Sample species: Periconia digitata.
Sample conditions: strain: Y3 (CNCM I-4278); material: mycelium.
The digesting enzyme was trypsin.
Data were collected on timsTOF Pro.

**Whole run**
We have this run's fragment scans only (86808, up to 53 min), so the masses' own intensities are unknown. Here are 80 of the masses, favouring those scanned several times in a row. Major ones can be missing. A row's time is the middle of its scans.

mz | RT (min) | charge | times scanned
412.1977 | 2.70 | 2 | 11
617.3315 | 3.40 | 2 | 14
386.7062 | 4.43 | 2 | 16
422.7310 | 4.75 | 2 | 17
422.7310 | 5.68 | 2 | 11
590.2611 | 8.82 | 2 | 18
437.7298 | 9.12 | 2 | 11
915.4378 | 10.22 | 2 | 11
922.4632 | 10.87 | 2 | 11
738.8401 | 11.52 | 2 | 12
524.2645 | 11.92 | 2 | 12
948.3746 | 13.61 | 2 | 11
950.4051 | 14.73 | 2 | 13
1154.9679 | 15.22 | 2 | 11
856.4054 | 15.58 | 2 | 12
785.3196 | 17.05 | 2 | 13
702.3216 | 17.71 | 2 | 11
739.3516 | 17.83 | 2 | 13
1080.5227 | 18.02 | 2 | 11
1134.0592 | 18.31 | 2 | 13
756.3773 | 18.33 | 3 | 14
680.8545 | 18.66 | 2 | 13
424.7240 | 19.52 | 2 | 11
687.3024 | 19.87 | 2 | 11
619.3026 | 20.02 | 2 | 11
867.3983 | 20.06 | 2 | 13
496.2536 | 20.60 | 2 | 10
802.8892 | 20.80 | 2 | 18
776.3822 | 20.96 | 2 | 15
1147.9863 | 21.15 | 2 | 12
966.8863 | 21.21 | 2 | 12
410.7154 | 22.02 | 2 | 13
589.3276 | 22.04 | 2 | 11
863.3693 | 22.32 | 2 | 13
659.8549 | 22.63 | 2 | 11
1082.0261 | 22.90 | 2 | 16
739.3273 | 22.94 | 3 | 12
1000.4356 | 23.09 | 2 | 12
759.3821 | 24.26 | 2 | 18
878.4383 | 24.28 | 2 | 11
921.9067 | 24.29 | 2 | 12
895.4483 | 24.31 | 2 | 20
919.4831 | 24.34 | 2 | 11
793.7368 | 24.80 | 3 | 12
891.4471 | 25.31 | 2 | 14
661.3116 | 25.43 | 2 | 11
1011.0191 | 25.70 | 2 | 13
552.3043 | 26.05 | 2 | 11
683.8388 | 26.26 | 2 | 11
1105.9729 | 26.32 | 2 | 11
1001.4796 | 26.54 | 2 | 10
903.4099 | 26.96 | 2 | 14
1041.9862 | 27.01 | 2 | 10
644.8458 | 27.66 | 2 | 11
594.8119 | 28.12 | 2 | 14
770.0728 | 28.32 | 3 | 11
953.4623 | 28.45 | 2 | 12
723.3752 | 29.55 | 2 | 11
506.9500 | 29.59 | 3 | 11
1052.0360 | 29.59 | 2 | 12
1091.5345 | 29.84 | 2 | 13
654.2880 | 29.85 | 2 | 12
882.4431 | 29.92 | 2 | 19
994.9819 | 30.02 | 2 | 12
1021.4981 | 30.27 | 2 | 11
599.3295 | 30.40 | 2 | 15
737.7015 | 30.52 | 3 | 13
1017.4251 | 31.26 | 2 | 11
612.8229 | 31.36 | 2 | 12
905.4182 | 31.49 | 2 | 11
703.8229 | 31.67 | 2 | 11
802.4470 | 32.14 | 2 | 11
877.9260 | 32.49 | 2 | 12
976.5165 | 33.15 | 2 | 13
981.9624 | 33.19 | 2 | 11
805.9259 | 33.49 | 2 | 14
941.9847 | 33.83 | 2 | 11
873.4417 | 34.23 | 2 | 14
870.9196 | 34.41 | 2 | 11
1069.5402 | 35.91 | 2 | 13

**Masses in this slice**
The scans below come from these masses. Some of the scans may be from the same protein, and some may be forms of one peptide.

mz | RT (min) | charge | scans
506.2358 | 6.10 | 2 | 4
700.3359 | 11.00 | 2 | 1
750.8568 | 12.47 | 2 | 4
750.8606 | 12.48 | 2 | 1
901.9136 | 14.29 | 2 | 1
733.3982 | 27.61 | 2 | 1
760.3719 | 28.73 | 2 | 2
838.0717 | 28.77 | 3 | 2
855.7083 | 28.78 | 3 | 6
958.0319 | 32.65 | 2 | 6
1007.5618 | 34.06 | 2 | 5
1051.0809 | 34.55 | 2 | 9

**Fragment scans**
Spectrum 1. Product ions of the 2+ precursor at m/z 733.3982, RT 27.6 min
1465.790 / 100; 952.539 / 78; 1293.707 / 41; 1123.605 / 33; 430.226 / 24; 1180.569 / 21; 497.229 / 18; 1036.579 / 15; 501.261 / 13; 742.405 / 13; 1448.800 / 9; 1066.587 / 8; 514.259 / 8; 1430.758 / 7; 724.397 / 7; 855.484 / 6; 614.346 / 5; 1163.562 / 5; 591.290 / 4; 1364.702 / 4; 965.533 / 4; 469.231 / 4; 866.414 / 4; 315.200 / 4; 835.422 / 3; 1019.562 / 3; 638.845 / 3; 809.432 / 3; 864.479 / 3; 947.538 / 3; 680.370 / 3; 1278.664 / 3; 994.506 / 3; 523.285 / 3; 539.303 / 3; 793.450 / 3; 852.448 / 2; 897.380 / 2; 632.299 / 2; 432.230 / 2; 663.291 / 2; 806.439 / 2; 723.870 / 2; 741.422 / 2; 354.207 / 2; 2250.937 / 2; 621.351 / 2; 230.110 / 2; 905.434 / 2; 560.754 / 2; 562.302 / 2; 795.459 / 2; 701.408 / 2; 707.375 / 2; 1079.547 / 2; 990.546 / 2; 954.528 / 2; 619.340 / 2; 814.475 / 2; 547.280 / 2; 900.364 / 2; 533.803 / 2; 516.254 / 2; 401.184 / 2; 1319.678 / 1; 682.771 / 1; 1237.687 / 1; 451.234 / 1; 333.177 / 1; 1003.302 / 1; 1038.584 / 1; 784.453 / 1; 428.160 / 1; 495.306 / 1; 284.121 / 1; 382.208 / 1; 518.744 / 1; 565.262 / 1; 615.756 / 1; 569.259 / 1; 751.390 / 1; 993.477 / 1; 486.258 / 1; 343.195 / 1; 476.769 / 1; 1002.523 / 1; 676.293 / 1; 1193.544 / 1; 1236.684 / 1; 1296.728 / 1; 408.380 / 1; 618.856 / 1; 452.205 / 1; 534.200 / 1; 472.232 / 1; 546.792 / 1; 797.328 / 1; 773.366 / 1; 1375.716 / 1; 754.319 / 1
Peak labels: 333.177 [y3+]; 430.226 [y4+]; 501.261 [y5+]; 614.346 [y6+]; 742.405 [y7+]; 855.484 [y8+]; 952.539 [y9+]; 476.769 [y9++]; 1066.587 [y10+]; 533.803 [y10++]; 1123.605 [y11+]; 562.302 [y11++]; 1236.684 [y12+]; 618.856 [y12++]; 1293.707 [y13+]; 230.110 [b3+]; 343.195 [b4+]; 514.259 [b6+]; 724.397 [b8+]; 852.448 [b9+]; 965.533 [b10+]; 1036.579 [b11+]; 1319.678 [b14+]; 638.845 [y13-NH3++]; 382.208 [b5-H2O+]; 497.229 [b6-NH3+]; 707.375 [b8-NH3+]; 835.422 [b9-NH3+]; 947.538 [b10-H2O+]; 1019.562 [b11-NH3+]; 315.200 [a4+]; 1465.790 [prec+]; 284.121 [internal-PGE]; 1237.687 [y12+ isotope]
Top hit: TAGLGNPIQLAPGEK [99%]
From: AMP-activated protein kinase glycogen-binding domain-containing protein (PDIGIT_LOCUS15635, A0A9W4USU9)

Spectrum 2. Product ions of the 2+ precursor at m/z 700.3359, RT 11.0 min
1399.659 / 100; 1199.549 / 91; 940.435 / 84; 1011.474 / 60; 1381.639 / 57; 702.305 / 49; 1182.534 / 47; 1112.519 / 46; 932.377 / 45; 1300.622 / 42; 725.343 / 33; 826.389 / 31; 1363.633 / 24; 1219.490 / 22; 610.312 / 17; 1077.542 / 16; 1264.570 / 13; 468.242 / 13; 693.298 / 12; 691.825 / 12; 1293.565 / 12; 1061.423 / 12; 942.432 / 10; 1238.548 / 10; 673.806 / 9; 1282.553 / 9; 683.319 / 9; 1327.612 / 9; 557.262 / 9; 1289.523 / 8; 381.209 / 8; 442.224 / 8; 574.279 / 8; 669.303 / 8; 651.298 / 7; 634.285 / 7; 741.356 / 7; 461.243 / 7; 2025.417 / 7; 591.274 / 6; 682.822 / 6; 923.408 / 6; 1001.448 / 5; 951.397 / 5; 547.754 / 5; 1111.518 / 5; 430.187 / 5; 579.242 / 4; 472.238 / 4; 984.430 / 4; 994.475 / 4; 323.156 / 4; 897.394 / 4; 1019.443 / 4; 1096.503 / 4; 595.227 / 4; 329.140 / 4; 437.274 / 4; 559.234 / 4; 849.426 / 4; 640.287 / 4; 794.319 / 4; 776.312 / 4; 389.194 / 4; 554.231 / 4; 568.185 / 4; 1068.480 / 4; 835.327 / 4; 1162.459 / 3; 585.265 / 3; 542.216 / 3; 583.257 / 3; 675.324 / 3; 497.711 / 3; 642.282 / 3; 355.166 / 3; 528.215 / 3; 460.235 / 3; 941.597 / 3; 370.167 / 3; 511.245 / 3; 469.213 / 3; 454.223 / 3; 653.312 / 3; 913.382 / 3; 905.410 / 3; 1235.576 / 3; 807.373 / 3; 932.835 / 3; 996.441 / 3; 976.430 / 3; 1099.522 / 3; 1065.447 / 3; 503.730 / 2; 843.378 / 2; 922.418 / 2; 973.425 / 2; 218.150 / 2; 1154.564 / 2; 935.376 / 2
Peak labels: 218.150 [y2+]; 381.209 [y3+]; 468.242 [y4+]; 610.312 [y6+]; 725.343 [y7+]; 826.389 [y8+]; 940.435 [y9+]; 1011.474 [y10+]; 1112.519 [y11+]; 1199.549 [y12+]; 1300.622 [y13+]; 460.235 [b5+]; 574.279 [b6+]; 675.324 [b7+]; 1182.534 [b12+]; 922.418 [y9-H2O+]; 923.408 [y9-NH3+]; 547.754 [y11-H2O++]; 591.274 [y12-H2O++]; 642.282 [y13-NH3++]; 442.224 [b5-H2O+]; 557.262 [b6-NH3+]; 843.378 [b9-H2O+]; 1001.448 [b11-H2O+]; 1235.576 [b13-H2O+]; 691.825 [prec-NH3++]; 1399.659 [prec+]
Top hit: VTSTANTDAASYAK [99%]
From: AMP-activated protein kinase glycogen-binding domain-containing protein (PDIGIT_LOCUS15635, A0A9W4USU9)

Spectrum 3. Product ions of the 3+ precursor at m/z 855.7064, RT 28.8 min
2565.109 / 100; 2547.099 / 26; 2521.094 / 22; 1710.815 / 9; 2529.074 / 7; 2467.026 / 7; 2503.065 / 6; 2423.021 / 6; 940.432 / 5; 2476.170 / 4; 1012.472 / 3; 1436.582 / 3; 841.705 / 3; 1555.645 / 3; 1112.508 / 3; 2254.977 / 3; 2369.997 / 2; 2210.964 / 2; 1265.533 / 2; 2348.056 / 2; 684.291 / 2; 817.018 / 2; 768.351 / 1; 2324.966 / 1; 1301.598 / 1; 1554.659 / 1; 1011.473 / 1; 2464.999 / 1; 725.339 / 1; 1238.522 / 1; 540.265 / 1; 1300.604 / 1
Peak labels: 725.339 [y7+]; 940.432 [y9+]; 1011.473 [y10+]; 1112.508 [y11+]; 1300.604 [y13+]; 1265.533 [b12+]; 1554.659 [b15+]; 1436.582 [b14-NH3+]; 2565.109 [prec+]; 1301.598 [y13+ isotope]
Top hit: VPDPSTLTSNTVTSTANTDAASYAK and an iron(III) ion in place of three protons (+52.911 Da), position not fixed by the fragments [40%]
From: AMP-activated protein kinase glycogen-binding domain-containing protein (PDIGIT_LOCUS15635, A0A9W4USU9), if the peptide is right

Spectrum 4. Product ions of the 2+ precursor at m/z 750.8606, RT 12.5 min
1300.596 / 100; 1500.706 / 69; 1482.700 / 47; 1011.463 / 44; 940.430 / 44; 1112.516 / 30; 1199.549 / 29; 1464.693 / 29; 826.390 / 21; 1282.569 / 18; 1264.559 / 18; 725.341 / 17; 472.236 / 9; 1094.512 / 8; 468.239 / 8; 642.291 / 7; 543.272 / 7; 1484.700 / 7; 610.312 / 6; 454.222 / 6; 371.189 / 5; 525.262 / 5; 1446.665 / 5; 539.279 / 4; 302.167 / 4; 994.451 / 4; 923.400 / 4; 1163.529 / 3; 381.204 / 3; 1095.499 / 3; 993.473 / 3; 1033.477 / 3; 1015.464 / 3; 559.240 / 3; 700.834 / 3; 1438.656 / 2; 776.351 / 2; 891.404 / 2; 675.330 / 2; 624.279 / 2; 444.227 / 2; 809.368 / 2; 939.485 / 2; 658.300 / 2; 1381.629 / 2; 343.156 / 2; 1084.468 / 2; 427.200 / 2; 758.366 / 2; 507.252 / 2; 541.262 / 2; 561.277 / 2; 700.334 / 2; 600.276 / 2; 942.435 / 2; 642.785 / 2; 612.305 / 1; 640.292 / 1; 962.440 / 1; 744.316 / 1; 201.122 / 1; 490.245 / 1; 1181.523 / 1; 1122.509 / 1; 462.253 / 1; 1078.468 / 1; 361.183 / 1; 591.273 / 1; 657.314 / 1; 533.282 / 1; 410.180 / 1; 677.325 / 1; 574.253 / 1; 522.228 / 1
Against scan 2, this peptide measures about 101.05 Da heavier. Shared peaks include scan 2's y6+, y7+, y8+, y9+, y10+, y11+, y12+ and y13+. Moved by the same mass: scan 2's b5+ to 561.277 (b6+ here), b6+ to 675.330 (b7+ here).
Peak labels: 381.204 [y3+]; 468.239 [y4+]; 539.279 [y5+]; 610.312 [y6+]; 725.341 [y7+]; 826.390 [y8+]; 940.430 [y9+]; 1011.463 [y10+]; 1112.516 [y11+]; 1199.549 [y12+]; 600.276 [y12++]; 1300.596 [y13+]; 700.334 [y14++]; 201.122 [b2+]; 302.167 [b3+]; 490.245 [b5+]; 561.277 [b6+]; 675.330 [b7+]; 891.404 [b9+]; 962.440 [b10+]; 1033.477 [b11+]; 809.368 [y8-NH3+]; 923.400 [y9-NH3+]; 993.473 [y10-H2O+]; 994.451 [y10-NH3+]; 1094.512 [y11-H2O+]; 1095.499 [y11-NH3+]; 1181.523 [y12-H2O+]; 591.273 [y12-H2O++]; 1282.569 [y13-H2O+]; 642.291 [y13-NH3++]; 1381.629 [y14-H2O+]; 371.189 [b4-H2O+]; 472.236 [b5-H2O+]; 543.272 [b6-H2O+]; 657.314 [b7-H2O+]; 658.300 [b7-NH3+]; 758.366 [b8-H2O+]; 1015.464 [b11-H2O+]; 462.253 [a5+]; 1500.706 [prec+]; 700.834 [y14++ isotope]
Top hit: TVTSTANTDAASYAK [99%]
From: AMP-activated protein kinase glycogen-binding domain-containing protein (PDIGIT_LOCUS15635, A0A9W4USU9)

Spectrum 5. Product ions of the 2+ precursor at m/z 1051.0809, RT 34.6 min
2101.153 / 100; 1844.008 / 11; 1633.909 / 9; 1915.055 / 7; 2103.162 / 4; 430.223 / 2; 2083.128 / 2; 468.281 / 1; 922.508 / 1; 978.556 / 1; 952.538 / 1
Compared with scan 1, this peptide measures about 635.37 Da heavier. Recurring here: scan 1's y4+ and y9+. Shifted by that mass: that scan's b4+ to 978.556 (b11+ here).
Peak labels: 430.223 [y4+]; 952.538 [y9+]; 1633.909 [y17+]; 1844.008 [y19+]; 922.508 [y19++]; 1915.055 [y20+]; 468.281 [b5+]; 978.556 [b11+]; 2101.153 [prec+]
Top hit: SVAPIPATAGLGNPIQLAPGEK [90%]
From: AMP-activated protein kinase glycogen-binding domain-containing protein (PDIGIT_LOCUS15635, A0A9W4USU9)

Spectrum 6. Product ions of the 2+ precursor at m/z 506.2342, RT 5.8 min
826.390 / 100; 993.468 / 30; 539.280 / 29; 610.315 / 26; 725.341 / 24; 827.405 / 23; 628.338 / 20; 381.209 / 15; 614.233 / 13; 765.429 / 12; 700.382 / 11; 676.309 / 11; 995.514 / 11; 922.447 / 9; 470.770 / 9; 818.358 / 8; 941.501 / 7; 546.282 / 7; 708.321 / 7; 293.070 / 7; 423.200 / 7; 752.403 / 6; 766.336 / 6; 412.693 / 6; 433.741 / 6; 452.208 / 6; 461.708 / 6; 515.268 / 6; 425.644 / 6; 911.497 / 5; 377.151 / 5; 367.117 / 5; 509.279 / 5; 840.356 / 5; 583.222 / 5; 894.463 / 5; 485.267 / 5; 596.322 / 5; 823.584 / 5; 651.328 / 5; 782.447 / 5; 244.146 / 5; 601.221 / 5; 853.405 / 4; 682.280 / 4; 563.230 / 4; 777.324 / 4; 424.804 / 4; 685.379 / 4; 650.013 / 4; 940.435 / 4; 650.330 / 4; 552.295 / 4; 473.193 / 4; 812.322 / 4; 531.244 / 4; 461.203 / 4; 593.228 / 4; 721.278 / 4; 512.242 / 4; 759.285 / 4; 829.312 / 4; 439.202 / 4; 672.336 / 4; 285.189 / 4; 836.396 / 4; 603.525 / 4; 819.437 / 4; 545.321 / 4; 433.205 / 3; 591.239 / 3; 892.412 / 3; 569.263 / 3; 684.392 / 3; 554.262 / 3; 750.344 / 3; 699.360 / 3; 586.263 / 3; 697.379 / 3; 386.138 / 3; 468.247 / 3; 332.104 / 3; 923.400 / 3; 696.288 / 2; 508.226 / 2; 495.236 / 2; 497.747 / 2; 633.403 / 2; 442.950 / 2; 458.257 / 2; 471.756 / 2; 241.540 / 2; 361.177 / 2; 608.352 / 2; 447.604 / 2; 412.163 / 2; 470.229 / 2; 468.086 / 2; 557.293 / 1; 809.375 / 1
Against scan 2, this peptide measures about 388.20 Da lighter. Recurring here: scan 2's y3+, y4+, y6+, y7+, y8+ and y9+.
Peak labels: 381.209 [y3+]; 468.247 [y4+]; 539.280 [y5+]; 610.315 [y6+]; 725.341 [y7+]; 826.390 [y8+]; 940.435 [y9+]; 473.193 [b5+]; 708.321 [y7-NH3+]; 809.375 [y8-NH3+]; 923.400 [y9-NH3+]; 461.708 [y9-H2O++]; 614.233 [b7-NH3+]
Top hit: ANTDAASYAK [99%]
From: AMP-activated protein kinase glycogen-binding domain-containing protein (PDIGIT_LOCUS15635, A0A9W4USU9)

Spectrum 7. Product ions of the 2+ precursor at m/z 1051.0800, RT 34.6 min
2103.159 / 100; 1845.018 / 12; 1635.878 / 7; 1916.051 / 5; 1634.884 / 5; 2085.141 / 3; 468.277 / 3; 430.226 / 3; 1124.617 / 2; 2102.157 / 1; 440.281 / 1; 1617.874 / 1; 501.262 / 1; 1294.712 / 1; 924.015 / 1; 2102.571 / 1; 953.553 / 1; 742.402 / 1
Compared with scan 1, this peptide measures about 635.36 Da heavier. Recurring here: scan 1's y4+, y5+ and y7+.
Peak labels: 430.226 [y4+]; 501.262 [y5+]; 742.402 [y7+]; 468.277 [b5+]
Top hit: SVAPIPATAGLGNPIQLAPGEK [60%]
From: AMP-activated protein kinase glycogen-binding domain-containing protein (PDIGIT_LOCUS15635, A0A9W4USU9), if the peptide is right

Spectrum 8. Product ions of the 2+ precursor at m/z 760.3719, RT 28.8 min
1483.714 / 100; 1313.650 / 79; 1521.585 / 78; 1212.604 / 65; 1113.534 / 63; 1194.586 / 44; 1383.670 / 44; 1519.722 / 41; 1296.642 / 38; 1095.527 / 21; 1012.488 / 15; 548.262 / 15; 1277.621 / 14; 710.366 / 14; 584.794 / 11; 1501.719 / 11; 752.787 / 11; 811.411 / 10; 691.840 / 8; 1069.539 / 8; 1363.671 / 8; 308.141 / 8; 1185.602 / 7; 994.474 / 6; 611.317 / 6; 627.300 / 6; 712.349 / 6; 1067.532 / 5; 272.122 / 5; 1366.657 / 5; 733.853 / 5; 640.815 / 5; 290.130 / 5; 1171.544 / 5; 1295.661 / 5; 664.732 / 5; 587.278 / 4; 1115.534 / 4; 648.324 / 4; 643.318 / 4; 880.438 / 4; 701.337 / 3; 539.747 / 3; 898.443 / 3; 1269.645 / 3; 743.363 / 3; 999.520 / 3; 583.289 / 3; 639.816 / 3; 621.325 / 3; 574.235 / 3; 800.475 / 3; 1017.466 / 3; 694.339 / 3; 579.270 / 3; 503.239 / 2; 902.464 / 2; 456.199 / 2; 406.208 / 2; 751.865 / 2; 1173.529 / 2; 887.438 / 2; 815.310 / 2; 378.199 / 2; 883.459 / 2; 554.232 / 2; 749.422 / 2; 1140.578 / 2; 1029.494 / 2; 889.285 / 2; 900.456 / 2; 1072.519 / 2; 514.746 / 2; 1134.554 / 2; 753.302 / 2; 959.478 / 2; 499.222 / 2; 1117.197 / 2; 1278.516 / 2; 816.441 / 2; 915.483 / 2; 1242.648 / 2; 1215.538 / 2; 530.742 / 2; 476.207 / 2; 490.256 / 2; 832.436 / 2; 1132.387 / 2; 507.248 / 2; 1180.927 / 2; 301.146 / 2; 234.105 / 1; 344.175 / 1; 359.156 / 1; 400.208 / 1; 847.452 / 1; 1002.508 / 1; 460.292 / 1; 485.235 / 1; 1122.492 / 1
Peak labels: 308.141 [y3+]; 710.366 [b7+]; 811.411 [b8+]; 898.443 [b9+]; 1012.488 [b10+]; 1113.534 [b11+]; 1212.604 [b12+]; 1313.650 [b13+]; 290.130 [y3-H2O+]; 579.270 [b6-H2O+]; 880.438 [b9-H2O+]; 994.474 [b10-H2O+]; 1095.527 [b11-H2O+]; 1194.586 [b12-H2O+]; 751.865 [prec-NH3++]
Top hit: VPDPSTLTSNTVTST [99%]
From: AMP-activated protein kinase glycogen-binding domain-containing protein (PDIGIT_LOCUS15635, A0A9W4USU9)

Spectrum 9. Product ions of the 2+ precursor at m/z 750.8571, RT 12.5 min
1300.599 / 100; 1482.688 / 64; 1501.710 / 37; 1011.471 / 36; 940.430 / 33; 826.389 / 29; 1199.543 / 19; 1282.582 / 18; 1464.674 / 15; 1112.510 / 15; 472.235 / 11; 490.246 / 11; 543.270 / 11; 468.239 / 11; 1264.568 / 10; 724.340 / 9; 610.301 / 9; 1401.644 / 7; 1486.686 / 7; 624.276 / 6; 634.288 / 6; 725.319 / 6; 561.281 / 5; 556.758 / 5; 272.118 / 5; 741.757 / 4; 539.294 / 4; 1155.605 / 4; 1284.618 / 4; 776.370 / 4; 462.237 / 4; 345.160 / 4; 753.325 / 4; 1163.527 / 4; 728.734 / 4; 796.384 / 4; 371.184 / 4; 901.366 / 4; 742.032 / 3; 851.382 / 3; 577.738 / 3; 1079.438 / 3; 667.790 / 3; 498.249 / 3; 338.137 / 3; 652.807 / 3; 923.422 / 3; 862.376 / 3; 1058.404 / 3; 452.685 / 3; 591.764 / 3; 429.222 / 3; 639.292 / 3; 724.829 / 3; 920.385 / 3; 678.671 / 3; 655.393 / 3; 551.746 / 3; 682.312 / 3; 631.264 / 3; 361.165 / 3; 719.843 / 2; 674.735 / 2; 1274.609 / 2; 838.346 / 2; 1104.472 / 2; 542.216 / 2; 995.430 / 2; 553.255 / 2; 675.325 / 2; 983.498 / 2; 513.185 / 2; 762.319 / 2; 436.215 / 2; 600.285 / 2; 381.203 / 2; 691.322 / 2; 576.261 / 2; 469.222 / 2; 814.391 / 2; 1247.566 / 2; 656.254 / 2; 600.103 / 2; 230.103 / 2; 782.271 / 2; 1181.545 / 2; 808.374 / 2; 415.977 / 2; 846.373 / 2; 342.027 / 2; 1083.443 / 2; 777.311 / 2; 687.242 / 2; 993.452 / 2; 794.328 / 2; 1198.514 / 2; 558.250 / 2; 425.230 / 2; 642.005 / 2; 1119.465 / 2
Same precursor as scan 4 and at about the same time. Shared peaks include that scan's y4+, y8+, y9+, y10+, y11+, y12+, y12++ and y13+.
Peak labels: 381.203 [y3+]; 468.239 [y4+]; 826.389 [y8+]; 940.430 [y9+]; 1011.471 [y10+]; 1112.510 [y11+]; 556.758 [y11++]; 1199.543 [y12+]; 600.285 [y12++]; 1300.599 [y13+]; 490.246 [b5+]; 561.281 [b6+]; 675.325 [b7+]; 776.370 [b8+]; 808.374 [y8-H2O+]; 993.452 [y10-H2O+]; 1181.545 [y12-H2O+]; 591.764 [y12-NH3++]; 1282.582 [y13-H2O+]; 691.322 [y14-H2O++]; 371.184 [b4-H2O+]; 472.235 [b5-H2O+]; 543.270 [b6-H2O+]
Top hit: TVTSTANTDAASYAK [99%]
From: AMP-activated protein kinase glycogen-binding domain-containing protein (PDIGIT_LOCUS15635, A0A9W4USU9)

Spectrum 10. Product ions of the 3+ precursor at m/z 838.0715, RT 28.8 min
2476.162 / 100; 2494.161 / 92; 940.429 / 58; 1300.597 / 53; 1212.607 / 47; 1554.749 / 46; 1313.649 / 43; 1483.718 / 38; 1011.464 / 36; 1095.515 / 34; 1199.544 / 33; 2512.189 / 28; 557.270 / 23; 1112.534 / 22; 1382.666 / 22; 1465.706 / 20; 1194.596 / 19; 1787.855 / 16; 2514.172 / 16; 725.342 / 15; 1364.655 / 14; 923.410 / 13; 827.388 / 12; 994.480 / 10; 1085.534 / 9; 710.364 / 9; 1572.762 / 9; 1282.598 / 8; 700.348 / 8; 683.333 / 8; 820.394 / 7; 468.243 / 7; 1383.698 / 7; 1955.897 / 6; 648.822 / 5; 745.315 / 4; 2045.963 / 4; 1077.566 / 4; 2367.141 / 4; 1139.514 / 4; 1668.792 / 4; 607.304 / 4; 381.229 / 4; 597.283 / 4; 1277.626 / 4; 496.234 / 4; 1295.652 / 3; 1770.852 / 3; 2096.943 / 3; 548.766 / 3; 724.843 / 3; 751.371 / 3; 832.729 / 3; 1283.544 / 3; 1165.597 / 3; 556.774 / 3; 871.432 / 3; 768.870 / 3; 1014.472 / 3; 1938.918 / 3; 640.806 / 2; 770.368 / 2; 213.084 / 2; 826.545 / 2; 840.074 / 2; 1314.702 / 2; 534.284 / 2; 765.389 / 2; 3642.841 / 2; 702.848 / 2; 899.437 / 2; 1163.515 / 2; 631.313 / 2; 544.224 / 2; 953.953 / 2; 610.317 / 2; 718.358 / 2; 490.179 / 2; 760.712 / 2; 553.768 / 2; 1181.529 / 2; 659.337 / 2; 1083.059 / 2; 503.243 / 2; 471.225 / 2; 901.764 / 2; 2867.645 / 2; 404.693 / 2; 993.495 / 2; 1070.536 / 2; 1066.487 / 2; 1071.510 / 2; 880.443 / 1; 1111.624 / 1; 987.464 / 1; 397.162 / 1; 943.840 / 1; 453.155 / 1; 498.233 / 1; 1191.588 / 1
Against scan 8, this peptide measures about 992.46 Da heavier. The peaks in common include that scan's b7+, b12+ and b13+. Shifted by that mass: that scan's y3+ to 1300.597 (y13+ here).
Peak labels: 468.243 [y4+]; 610.317 [y6+]; 725.342 [y7+]; 940.429 [y9+]; 1011.464 [y10+]; 1199.544 [y12+]; 1300.597 [y13+]; 496.234 [b5+]; 597.283 [b6+]; 710.364 [b7+]; 1212.607 [b12+]; 1313.649 [b13+]; 1572.762 [b16+]; 1787.855 [b18+]; 404.693 [y8-H2O++]; 923.410 [y9-NH3+]; 1181.529 [y12-H2O+]; 1282.598 [y13-H2O+]; 880.443 [b9-H2O+]; 994.480 [b10-H2O+]; 1095.515 [b11-H2O+]; 1194.596 [b12-H2O+]; 1295.652 [b13-H2O+]; 1382.666 [b14-H2O+]; 1483.718 [b15-H2O+]; 1554.749 [b16-H2O+]; 1668.792 [b17-H2O+]; 1770.852 [b18-NH3+]; 1955.897 [b20-H2O+]; 2512.189 [prec+]; 213.084 [internal-PD]
Top hit: VPDPSTLTSNTVTSTANTDAASYAK [98%]
From: AMP-activated protein kinase glycogen-binding domain-containing protein (PDIGIT_LOCUS15635, A0A9W4USU9)

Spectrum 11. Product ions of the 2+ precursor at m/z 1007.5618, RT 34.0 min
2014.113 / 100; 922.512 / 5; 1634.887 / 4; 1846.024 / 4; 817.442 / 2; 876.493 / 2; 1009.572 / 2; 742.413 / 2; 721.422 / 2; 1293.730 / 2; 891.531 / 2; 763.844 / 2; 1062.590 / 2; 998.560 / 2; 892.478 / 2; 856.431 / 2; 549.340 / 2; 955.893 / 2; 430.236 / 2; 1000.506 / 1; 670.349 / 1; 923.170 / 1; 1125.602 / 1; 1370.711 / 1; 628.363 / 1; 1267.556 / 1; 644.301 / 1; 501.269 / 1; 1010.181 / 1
Compared with scan 1, this peptide measures about 548.33 Da heavier. Shared peaks include scan 1's y4+, y5+, y7+ and y13+. Shifted by that mass: that scan's b4+ to 891.531 (b10+ here), b6+ to 1062.590 (b12+ here).
Peak labels: 430.236 [y4+]; 501.269 [y5+]; 742.413 [y7+]; 1293.730 [y13+]; 817.442 [y17++]; 922.512 [y19++]; 549.340 [b6+]; 721.422 [b8+]; 891.531 [b10+]; 1062.590 [b12+]; 998.560 [prec-H2O++]
Top hit: VAPIPATAGLGNPIQLAPGEK [90%]
From: AMP-activated protein kinase glycogen-binding domain-containing protein (PDIGIT_LOCUS15635, A0A9W4USU9)

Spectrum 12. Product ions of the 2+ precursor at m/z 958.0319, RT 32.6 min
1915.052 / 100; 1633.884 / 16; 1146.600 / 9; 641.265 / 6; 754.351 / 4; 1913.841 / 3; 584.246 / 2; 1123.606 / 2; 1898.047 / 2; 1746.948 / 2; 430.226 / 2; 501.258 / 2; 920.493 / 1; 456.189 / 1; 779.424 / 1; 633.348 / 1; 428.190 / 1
Against scan 1, the neutral mass is about 449.27 Da heavier. The peaks in common include that scan's y4+, y5+ and y11+.
Peak labels: 430.226 [y4+]; 501.258 [y5+]; 1123.606 [y11+]; 1633.884 [y17+]; 1746.948 [y18+]; 1915.052 [prec+]
Top hit: APIPATAGLGNPIQLAPGEK [90%]
From: AMP-activated protein kinase glycogen-binding domain-containing protein (PDIGIT_LOCUS15635, A0A9W4USU9)

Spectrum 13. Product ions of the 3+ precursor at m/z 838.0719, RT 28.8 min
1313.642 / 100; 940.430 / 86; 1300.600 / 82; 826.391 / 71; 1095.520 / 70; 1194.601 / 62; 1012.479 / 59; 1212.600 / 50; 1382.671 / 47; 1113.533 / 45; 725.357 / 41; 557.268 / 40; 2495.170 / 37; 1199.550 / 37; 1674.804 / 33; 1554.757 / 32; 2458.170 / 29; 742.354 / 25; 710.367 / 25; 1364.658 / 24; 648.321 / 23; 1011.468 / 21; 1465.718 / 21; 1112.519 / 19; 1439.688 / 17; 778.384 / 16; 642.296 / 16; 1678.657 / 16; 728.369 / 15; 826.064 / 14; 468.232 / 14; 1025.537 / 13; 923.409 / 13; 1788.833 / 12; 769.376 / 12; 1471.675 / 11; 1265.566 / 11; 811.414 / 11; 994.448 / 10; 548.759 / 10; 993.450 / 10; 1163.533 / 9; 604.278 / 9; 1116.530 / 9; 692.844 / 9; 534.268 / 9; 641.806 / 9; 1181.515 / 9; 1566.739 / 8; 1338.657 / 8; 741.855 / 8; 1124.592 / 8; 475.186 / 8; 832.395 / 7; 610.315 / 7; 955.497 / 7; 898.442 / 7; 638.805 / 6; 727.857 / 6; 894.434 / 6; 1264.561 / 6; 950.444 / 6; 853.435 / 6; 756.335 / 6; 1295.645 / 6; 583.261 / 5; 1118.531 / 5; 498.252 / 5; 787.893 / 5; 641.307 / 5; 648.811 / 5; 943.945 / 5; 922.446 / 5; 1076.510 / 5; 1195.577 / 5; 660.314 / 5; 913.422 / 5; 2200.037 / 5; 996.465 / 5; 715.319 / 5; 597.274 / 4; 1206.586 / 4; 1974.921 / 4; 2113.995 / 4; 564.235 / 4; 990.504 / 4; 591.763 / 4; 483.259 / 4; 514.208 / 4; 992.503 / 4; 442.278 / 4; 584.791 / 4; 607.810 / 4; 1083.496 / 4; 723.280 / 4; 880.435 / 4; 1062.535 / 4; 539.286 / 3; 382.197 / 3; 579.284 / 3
Same precursor as scan 10 and at about the same time. Shared peaks include that scan's b12+, b13+, y6+, y7+, y9+, y10+, y12+ and y13+.
Peak labels: 539.286 [y5+]; 610.315 [y6+]; 725.357 [y7+]; 826.391 [y8+]; 940.430 [y9+]; 1011.468 [y10+]; 1112.519 [y11+]; 1199.550 [y12+]; 1300.600 [y13+]; 597.274 [b6+]; 710.367 [b7+]; 811.414 [b8+]; 898.442 [b9+]; 1012.479 [b10+]; 1113.533 [b11+]; 1212.600 [b12+]; 1313.642 [b13+]; 923.409 [y9-NH3+]; 993.450 [y10-H2O+]; 994.448 [y10-NH3+]; 1181.515 [y12-H2O+]; 591.763 [y12-NH3++]; 641.806 [y13-H2O++]; 642.296 [y13-NH3++]; 741.855 [y15-H2O++]; 742.354 [y15-NH3++]; 579.284 [b6-H2O+]; 880.435 [b9-H2O+]; 1095.520 [b11-H2O+]; 1194.601 [b12-H2O+]; 1195.577 [b12-NH3+]; 1295.645 [b13-H2O+]; 1382.671 [b14-H2O+]; 1554.757 [b16-H2O+]; 2113.995 [b22-H2O+]; 832.395 [prec-NH3+++]
Top hit: VPDPSTLTSNTVTSTANTDAASYAK [98%]
From: AMP-activated protein kinase glycogen-binding domain-containing protein (PDIGIT_LOCUS15635, A0A9W4USU9)

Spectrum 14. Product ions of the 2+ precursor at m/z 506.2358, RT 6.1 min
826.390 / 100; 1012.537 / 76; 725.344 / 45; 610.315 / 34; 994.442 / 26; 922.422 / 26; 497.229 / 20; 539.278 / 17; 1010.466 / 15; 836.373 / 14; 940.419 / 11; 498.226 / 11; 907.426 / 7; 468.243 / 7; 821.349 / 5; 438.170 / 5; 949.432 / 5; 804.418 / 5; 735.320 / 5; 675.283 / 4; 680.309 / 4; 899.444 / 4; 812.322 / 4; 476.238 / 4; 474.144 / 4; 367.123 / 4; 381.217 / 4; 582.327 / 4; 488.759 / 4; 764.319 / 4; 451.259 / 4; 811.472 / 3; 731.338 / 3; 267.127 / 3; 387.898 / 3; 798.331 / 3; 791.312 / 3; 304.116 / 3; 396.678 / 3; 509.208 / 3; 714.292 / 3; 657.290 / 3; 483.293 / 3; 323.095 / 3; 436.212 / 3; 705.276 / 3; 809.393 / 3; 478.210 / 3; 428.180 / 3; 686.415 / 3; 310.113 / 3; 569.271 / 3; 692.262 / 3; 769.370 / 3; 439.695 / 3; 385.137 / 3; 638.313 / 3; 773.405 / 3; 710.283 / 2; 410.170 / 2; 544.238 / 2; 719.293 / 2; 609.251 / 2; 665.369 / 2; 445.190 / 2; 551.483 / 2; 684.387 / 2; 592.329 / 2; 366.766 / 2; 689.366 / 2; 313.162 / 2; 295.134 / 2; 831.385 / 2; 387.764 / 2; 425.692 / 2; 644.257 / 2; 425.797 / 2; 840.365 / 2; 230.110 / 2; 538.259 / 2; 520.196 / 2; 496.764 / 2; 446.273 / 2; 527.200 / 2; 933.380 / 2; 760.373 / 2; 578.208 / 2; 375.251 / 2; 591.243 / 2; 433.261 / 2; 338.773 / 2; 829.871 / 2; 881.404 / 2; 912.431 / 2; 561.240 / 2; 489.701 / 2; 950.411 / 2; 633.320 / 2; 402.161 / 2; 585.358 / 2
Same precursor as scan 6 and at about the same time. Recurring here: scan 6's y3+, y4+, y5+, y6+, y7+, y8+ and y9+.
Peak labels: 381.217 [y3+]; 468.243 [y4+]; 539.278 [y5+]; 610.315 [y6+]; 725.344 [y7+]; 826.390 [y8+]; 940.419 [y9+]; 402.161 [b4+]; 544.238 [b6+]; 922.422 [y9-H2O+]; 385.137 [b4-NH3+]; 527.200 [b6-NH3+]; 497.229 [prec-H2O++]
Top hit: ANTDAASYAK [99%]
From: AMP-activated protein kinase glycogen-binding domain-containing protein (PDIGIT_LOCUS15635, A0A9W4USU9)

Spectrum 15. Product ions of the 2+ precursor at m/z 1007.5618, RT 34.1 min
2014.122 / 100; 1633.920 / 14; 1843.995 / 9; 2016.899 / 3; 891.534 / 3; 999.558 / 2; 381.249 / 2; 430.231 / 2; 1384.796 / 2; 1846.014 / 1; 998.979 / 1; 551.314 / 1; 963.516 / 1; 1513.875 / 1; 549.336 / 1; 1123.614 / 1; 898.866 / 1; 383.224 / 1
The same precursor as scan 11 and at about the same time. Recurring here: that scan's b6+, b10+ and y4+.
Peak labels: 430.231 [y4+]; 1123.614 [y11+]; 1633.920 [y17+]; 1843.995 [y19+]; 381.249 [b4+]; 549.336 [b6+]; 891.534 [b10+]; 1513.875 [b16+]
Top hit: VAPIPATAGLGNPIQLAPGEK [90%]
From: AMP-activated protein kinase glycogen-binding domain-containing protein (PDIGIT_LOCUS15635, A0A9W4USU9)

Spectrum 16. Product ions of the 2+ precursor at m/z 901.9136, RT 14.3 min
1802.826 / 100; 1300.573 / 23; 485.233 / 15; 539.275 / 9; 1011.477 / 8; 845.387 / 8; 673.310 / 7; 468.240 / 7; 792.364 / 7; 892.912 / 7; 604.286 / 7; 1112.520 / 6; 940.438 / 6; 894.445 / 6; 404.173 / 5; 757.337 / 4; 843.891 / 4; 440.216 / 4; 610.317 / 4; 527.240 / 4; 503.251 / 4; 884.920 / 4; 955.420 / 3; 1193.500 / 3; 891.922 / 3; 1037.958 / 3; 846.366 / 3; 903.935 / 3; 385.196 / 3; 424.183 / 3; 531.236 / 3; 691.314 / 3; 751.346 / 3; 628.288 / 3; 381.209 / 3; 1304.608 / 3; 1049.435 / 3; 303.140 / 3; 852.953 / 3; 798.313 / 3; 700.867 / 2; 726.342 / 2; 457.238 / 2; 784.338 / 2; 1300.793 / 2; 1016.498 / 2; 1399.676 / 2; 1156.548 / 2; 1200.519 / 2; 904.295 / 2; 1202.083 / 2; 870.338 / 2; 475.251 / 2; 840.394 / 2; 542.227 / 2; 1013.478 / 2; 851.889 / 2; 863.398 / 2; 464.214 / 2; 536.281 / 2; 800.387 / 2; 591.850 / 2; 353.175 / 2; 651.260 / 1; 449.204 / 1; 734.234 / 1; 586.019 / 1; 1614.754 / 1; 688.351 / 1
Relative to scan 4, the neutral mass is about 302.11 Da heavier. Shared peaks include scan 4's y3+, y4+, y5+, y6+, y9+, y10+, y11+ and y13+. Moved by the same mass: scan 4's b3+ to 604.286 (b6+ here), b5+ to 792.364 (b8+ here), b6+ to 863.398 (b9+ here), b9+ to 1193.500 (b12+ here).
Peak labels: 381.209 [y3+]; 468.240 [y4+]; 539.275 [y5+]; 610.317 [y6+]; 940.438 [y9+]; 1011.477 [y10+]; 1112.520 [y11+]; 1300.573 [y13+]; 1399.676 [y14+]; 1614.754 [y16+]; 404.173 [b4+]; 503.251 [b5+]; 604.286 [b6+]; 691.314 [b7+]; 792.364 [b8+]; 863.398 [b9+]; 1193.500 [b12+]; 485.233 [b5-H2O+]; 673.310 [b7-H2O+]; 845.387 [b9-H2O+]; 846.366 [b9-NH3+]; 892.912 [prec-H2O++]; 1802.826 [prec+]
Top hit: TSNTVTSTANTDAASYAK [99%]
From: AMP-activated protein kinase glycogen-binding domain-containing protein (PDIGIT_LOCUS15635, A0A9W4USU9)

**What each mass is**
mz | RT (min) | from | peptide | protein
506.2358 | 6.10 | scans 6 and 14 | ANTDAASYAK | AMP-activated protein kinase glycogen-binding domain-containing protein (A0A9W4USU9)
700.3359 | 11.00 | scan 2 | VTSTANTDAASYAK | AMP-activated protein kinase glycogen-binding domain-containing protein (A0A9W4USU9)
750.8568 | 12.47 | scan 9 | TVTSTANTDAASYAK | AMP-activated protein kinase glycogen-binding domain-containing protein (A0A9W4USU9)
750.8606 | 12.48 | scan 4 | TVTSTANTDAASYAK | AMP-activated protein kinase glycogen-binding domain-containing protein (A0A9W4USU9)
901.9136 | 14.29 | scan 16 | TSNTVTSTANTDAASYAK | AMP-activated protein kinase glycogen-binding domain-containing protein (A0A9W4USU9)
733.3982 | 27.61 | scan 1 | TAGLGNPIQLAPGEK | AMP-activated protein kinase glycogen-binding domain-containing protein (A0A9W4USU9)
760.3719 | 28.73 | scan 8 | VPDPSTLTSNTVTST | AMP-activated protein kinase glycogen-binding domain-containing protein (A0A9W4USU9)
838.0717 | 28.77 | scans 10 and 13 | VPDPSTLTSNTVTSTANTDAASYAK | AMP-activated protein kinase glycogen-binding domain-containing protein (A0A9W4USU9)
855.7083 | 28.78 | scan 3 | VPDPSTLTSNTVTSTANTDAASYAK plus an iron(III) ion in place of three protons (+52.911 Da), site not determined (only a guess) | AMP-activated protein kinase glycogen-binding domain-containing protein (A0A9W4USU9), if the peptide is right
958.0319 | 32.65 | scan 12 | APIPATAGLGNPIQLAPGEK | AMP-activated protein kinase glycogen-binding domain-containing protein (A0A9W4USU9)
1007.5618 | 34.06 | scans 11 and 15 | VAPIPATAGLGNPIQLAPGEK | AMP-activated protein kinase glycogen-binding domain-containing protein (A0A9W4USU9)
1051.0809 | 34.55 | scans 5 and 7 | SVAPIPATAGLGNPIQLAPGEK | AMP-activated protein kinase glycogen-binding domain-containing protein (A0A9W4USU9)

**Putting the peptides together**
- Scans 1, 2, 4, 5, 6, 8, 9, 10, 11, 12, 13, 14, 15 and 16: 10 peptides of AMP-activated protein kinase glycogen-binding domain-containing protein (PDIGIT_LOCUS15635, A0A9W4USU9). These scans cover residues 322-368 of its 845 residues. Scans 3 and 7 may belong here too.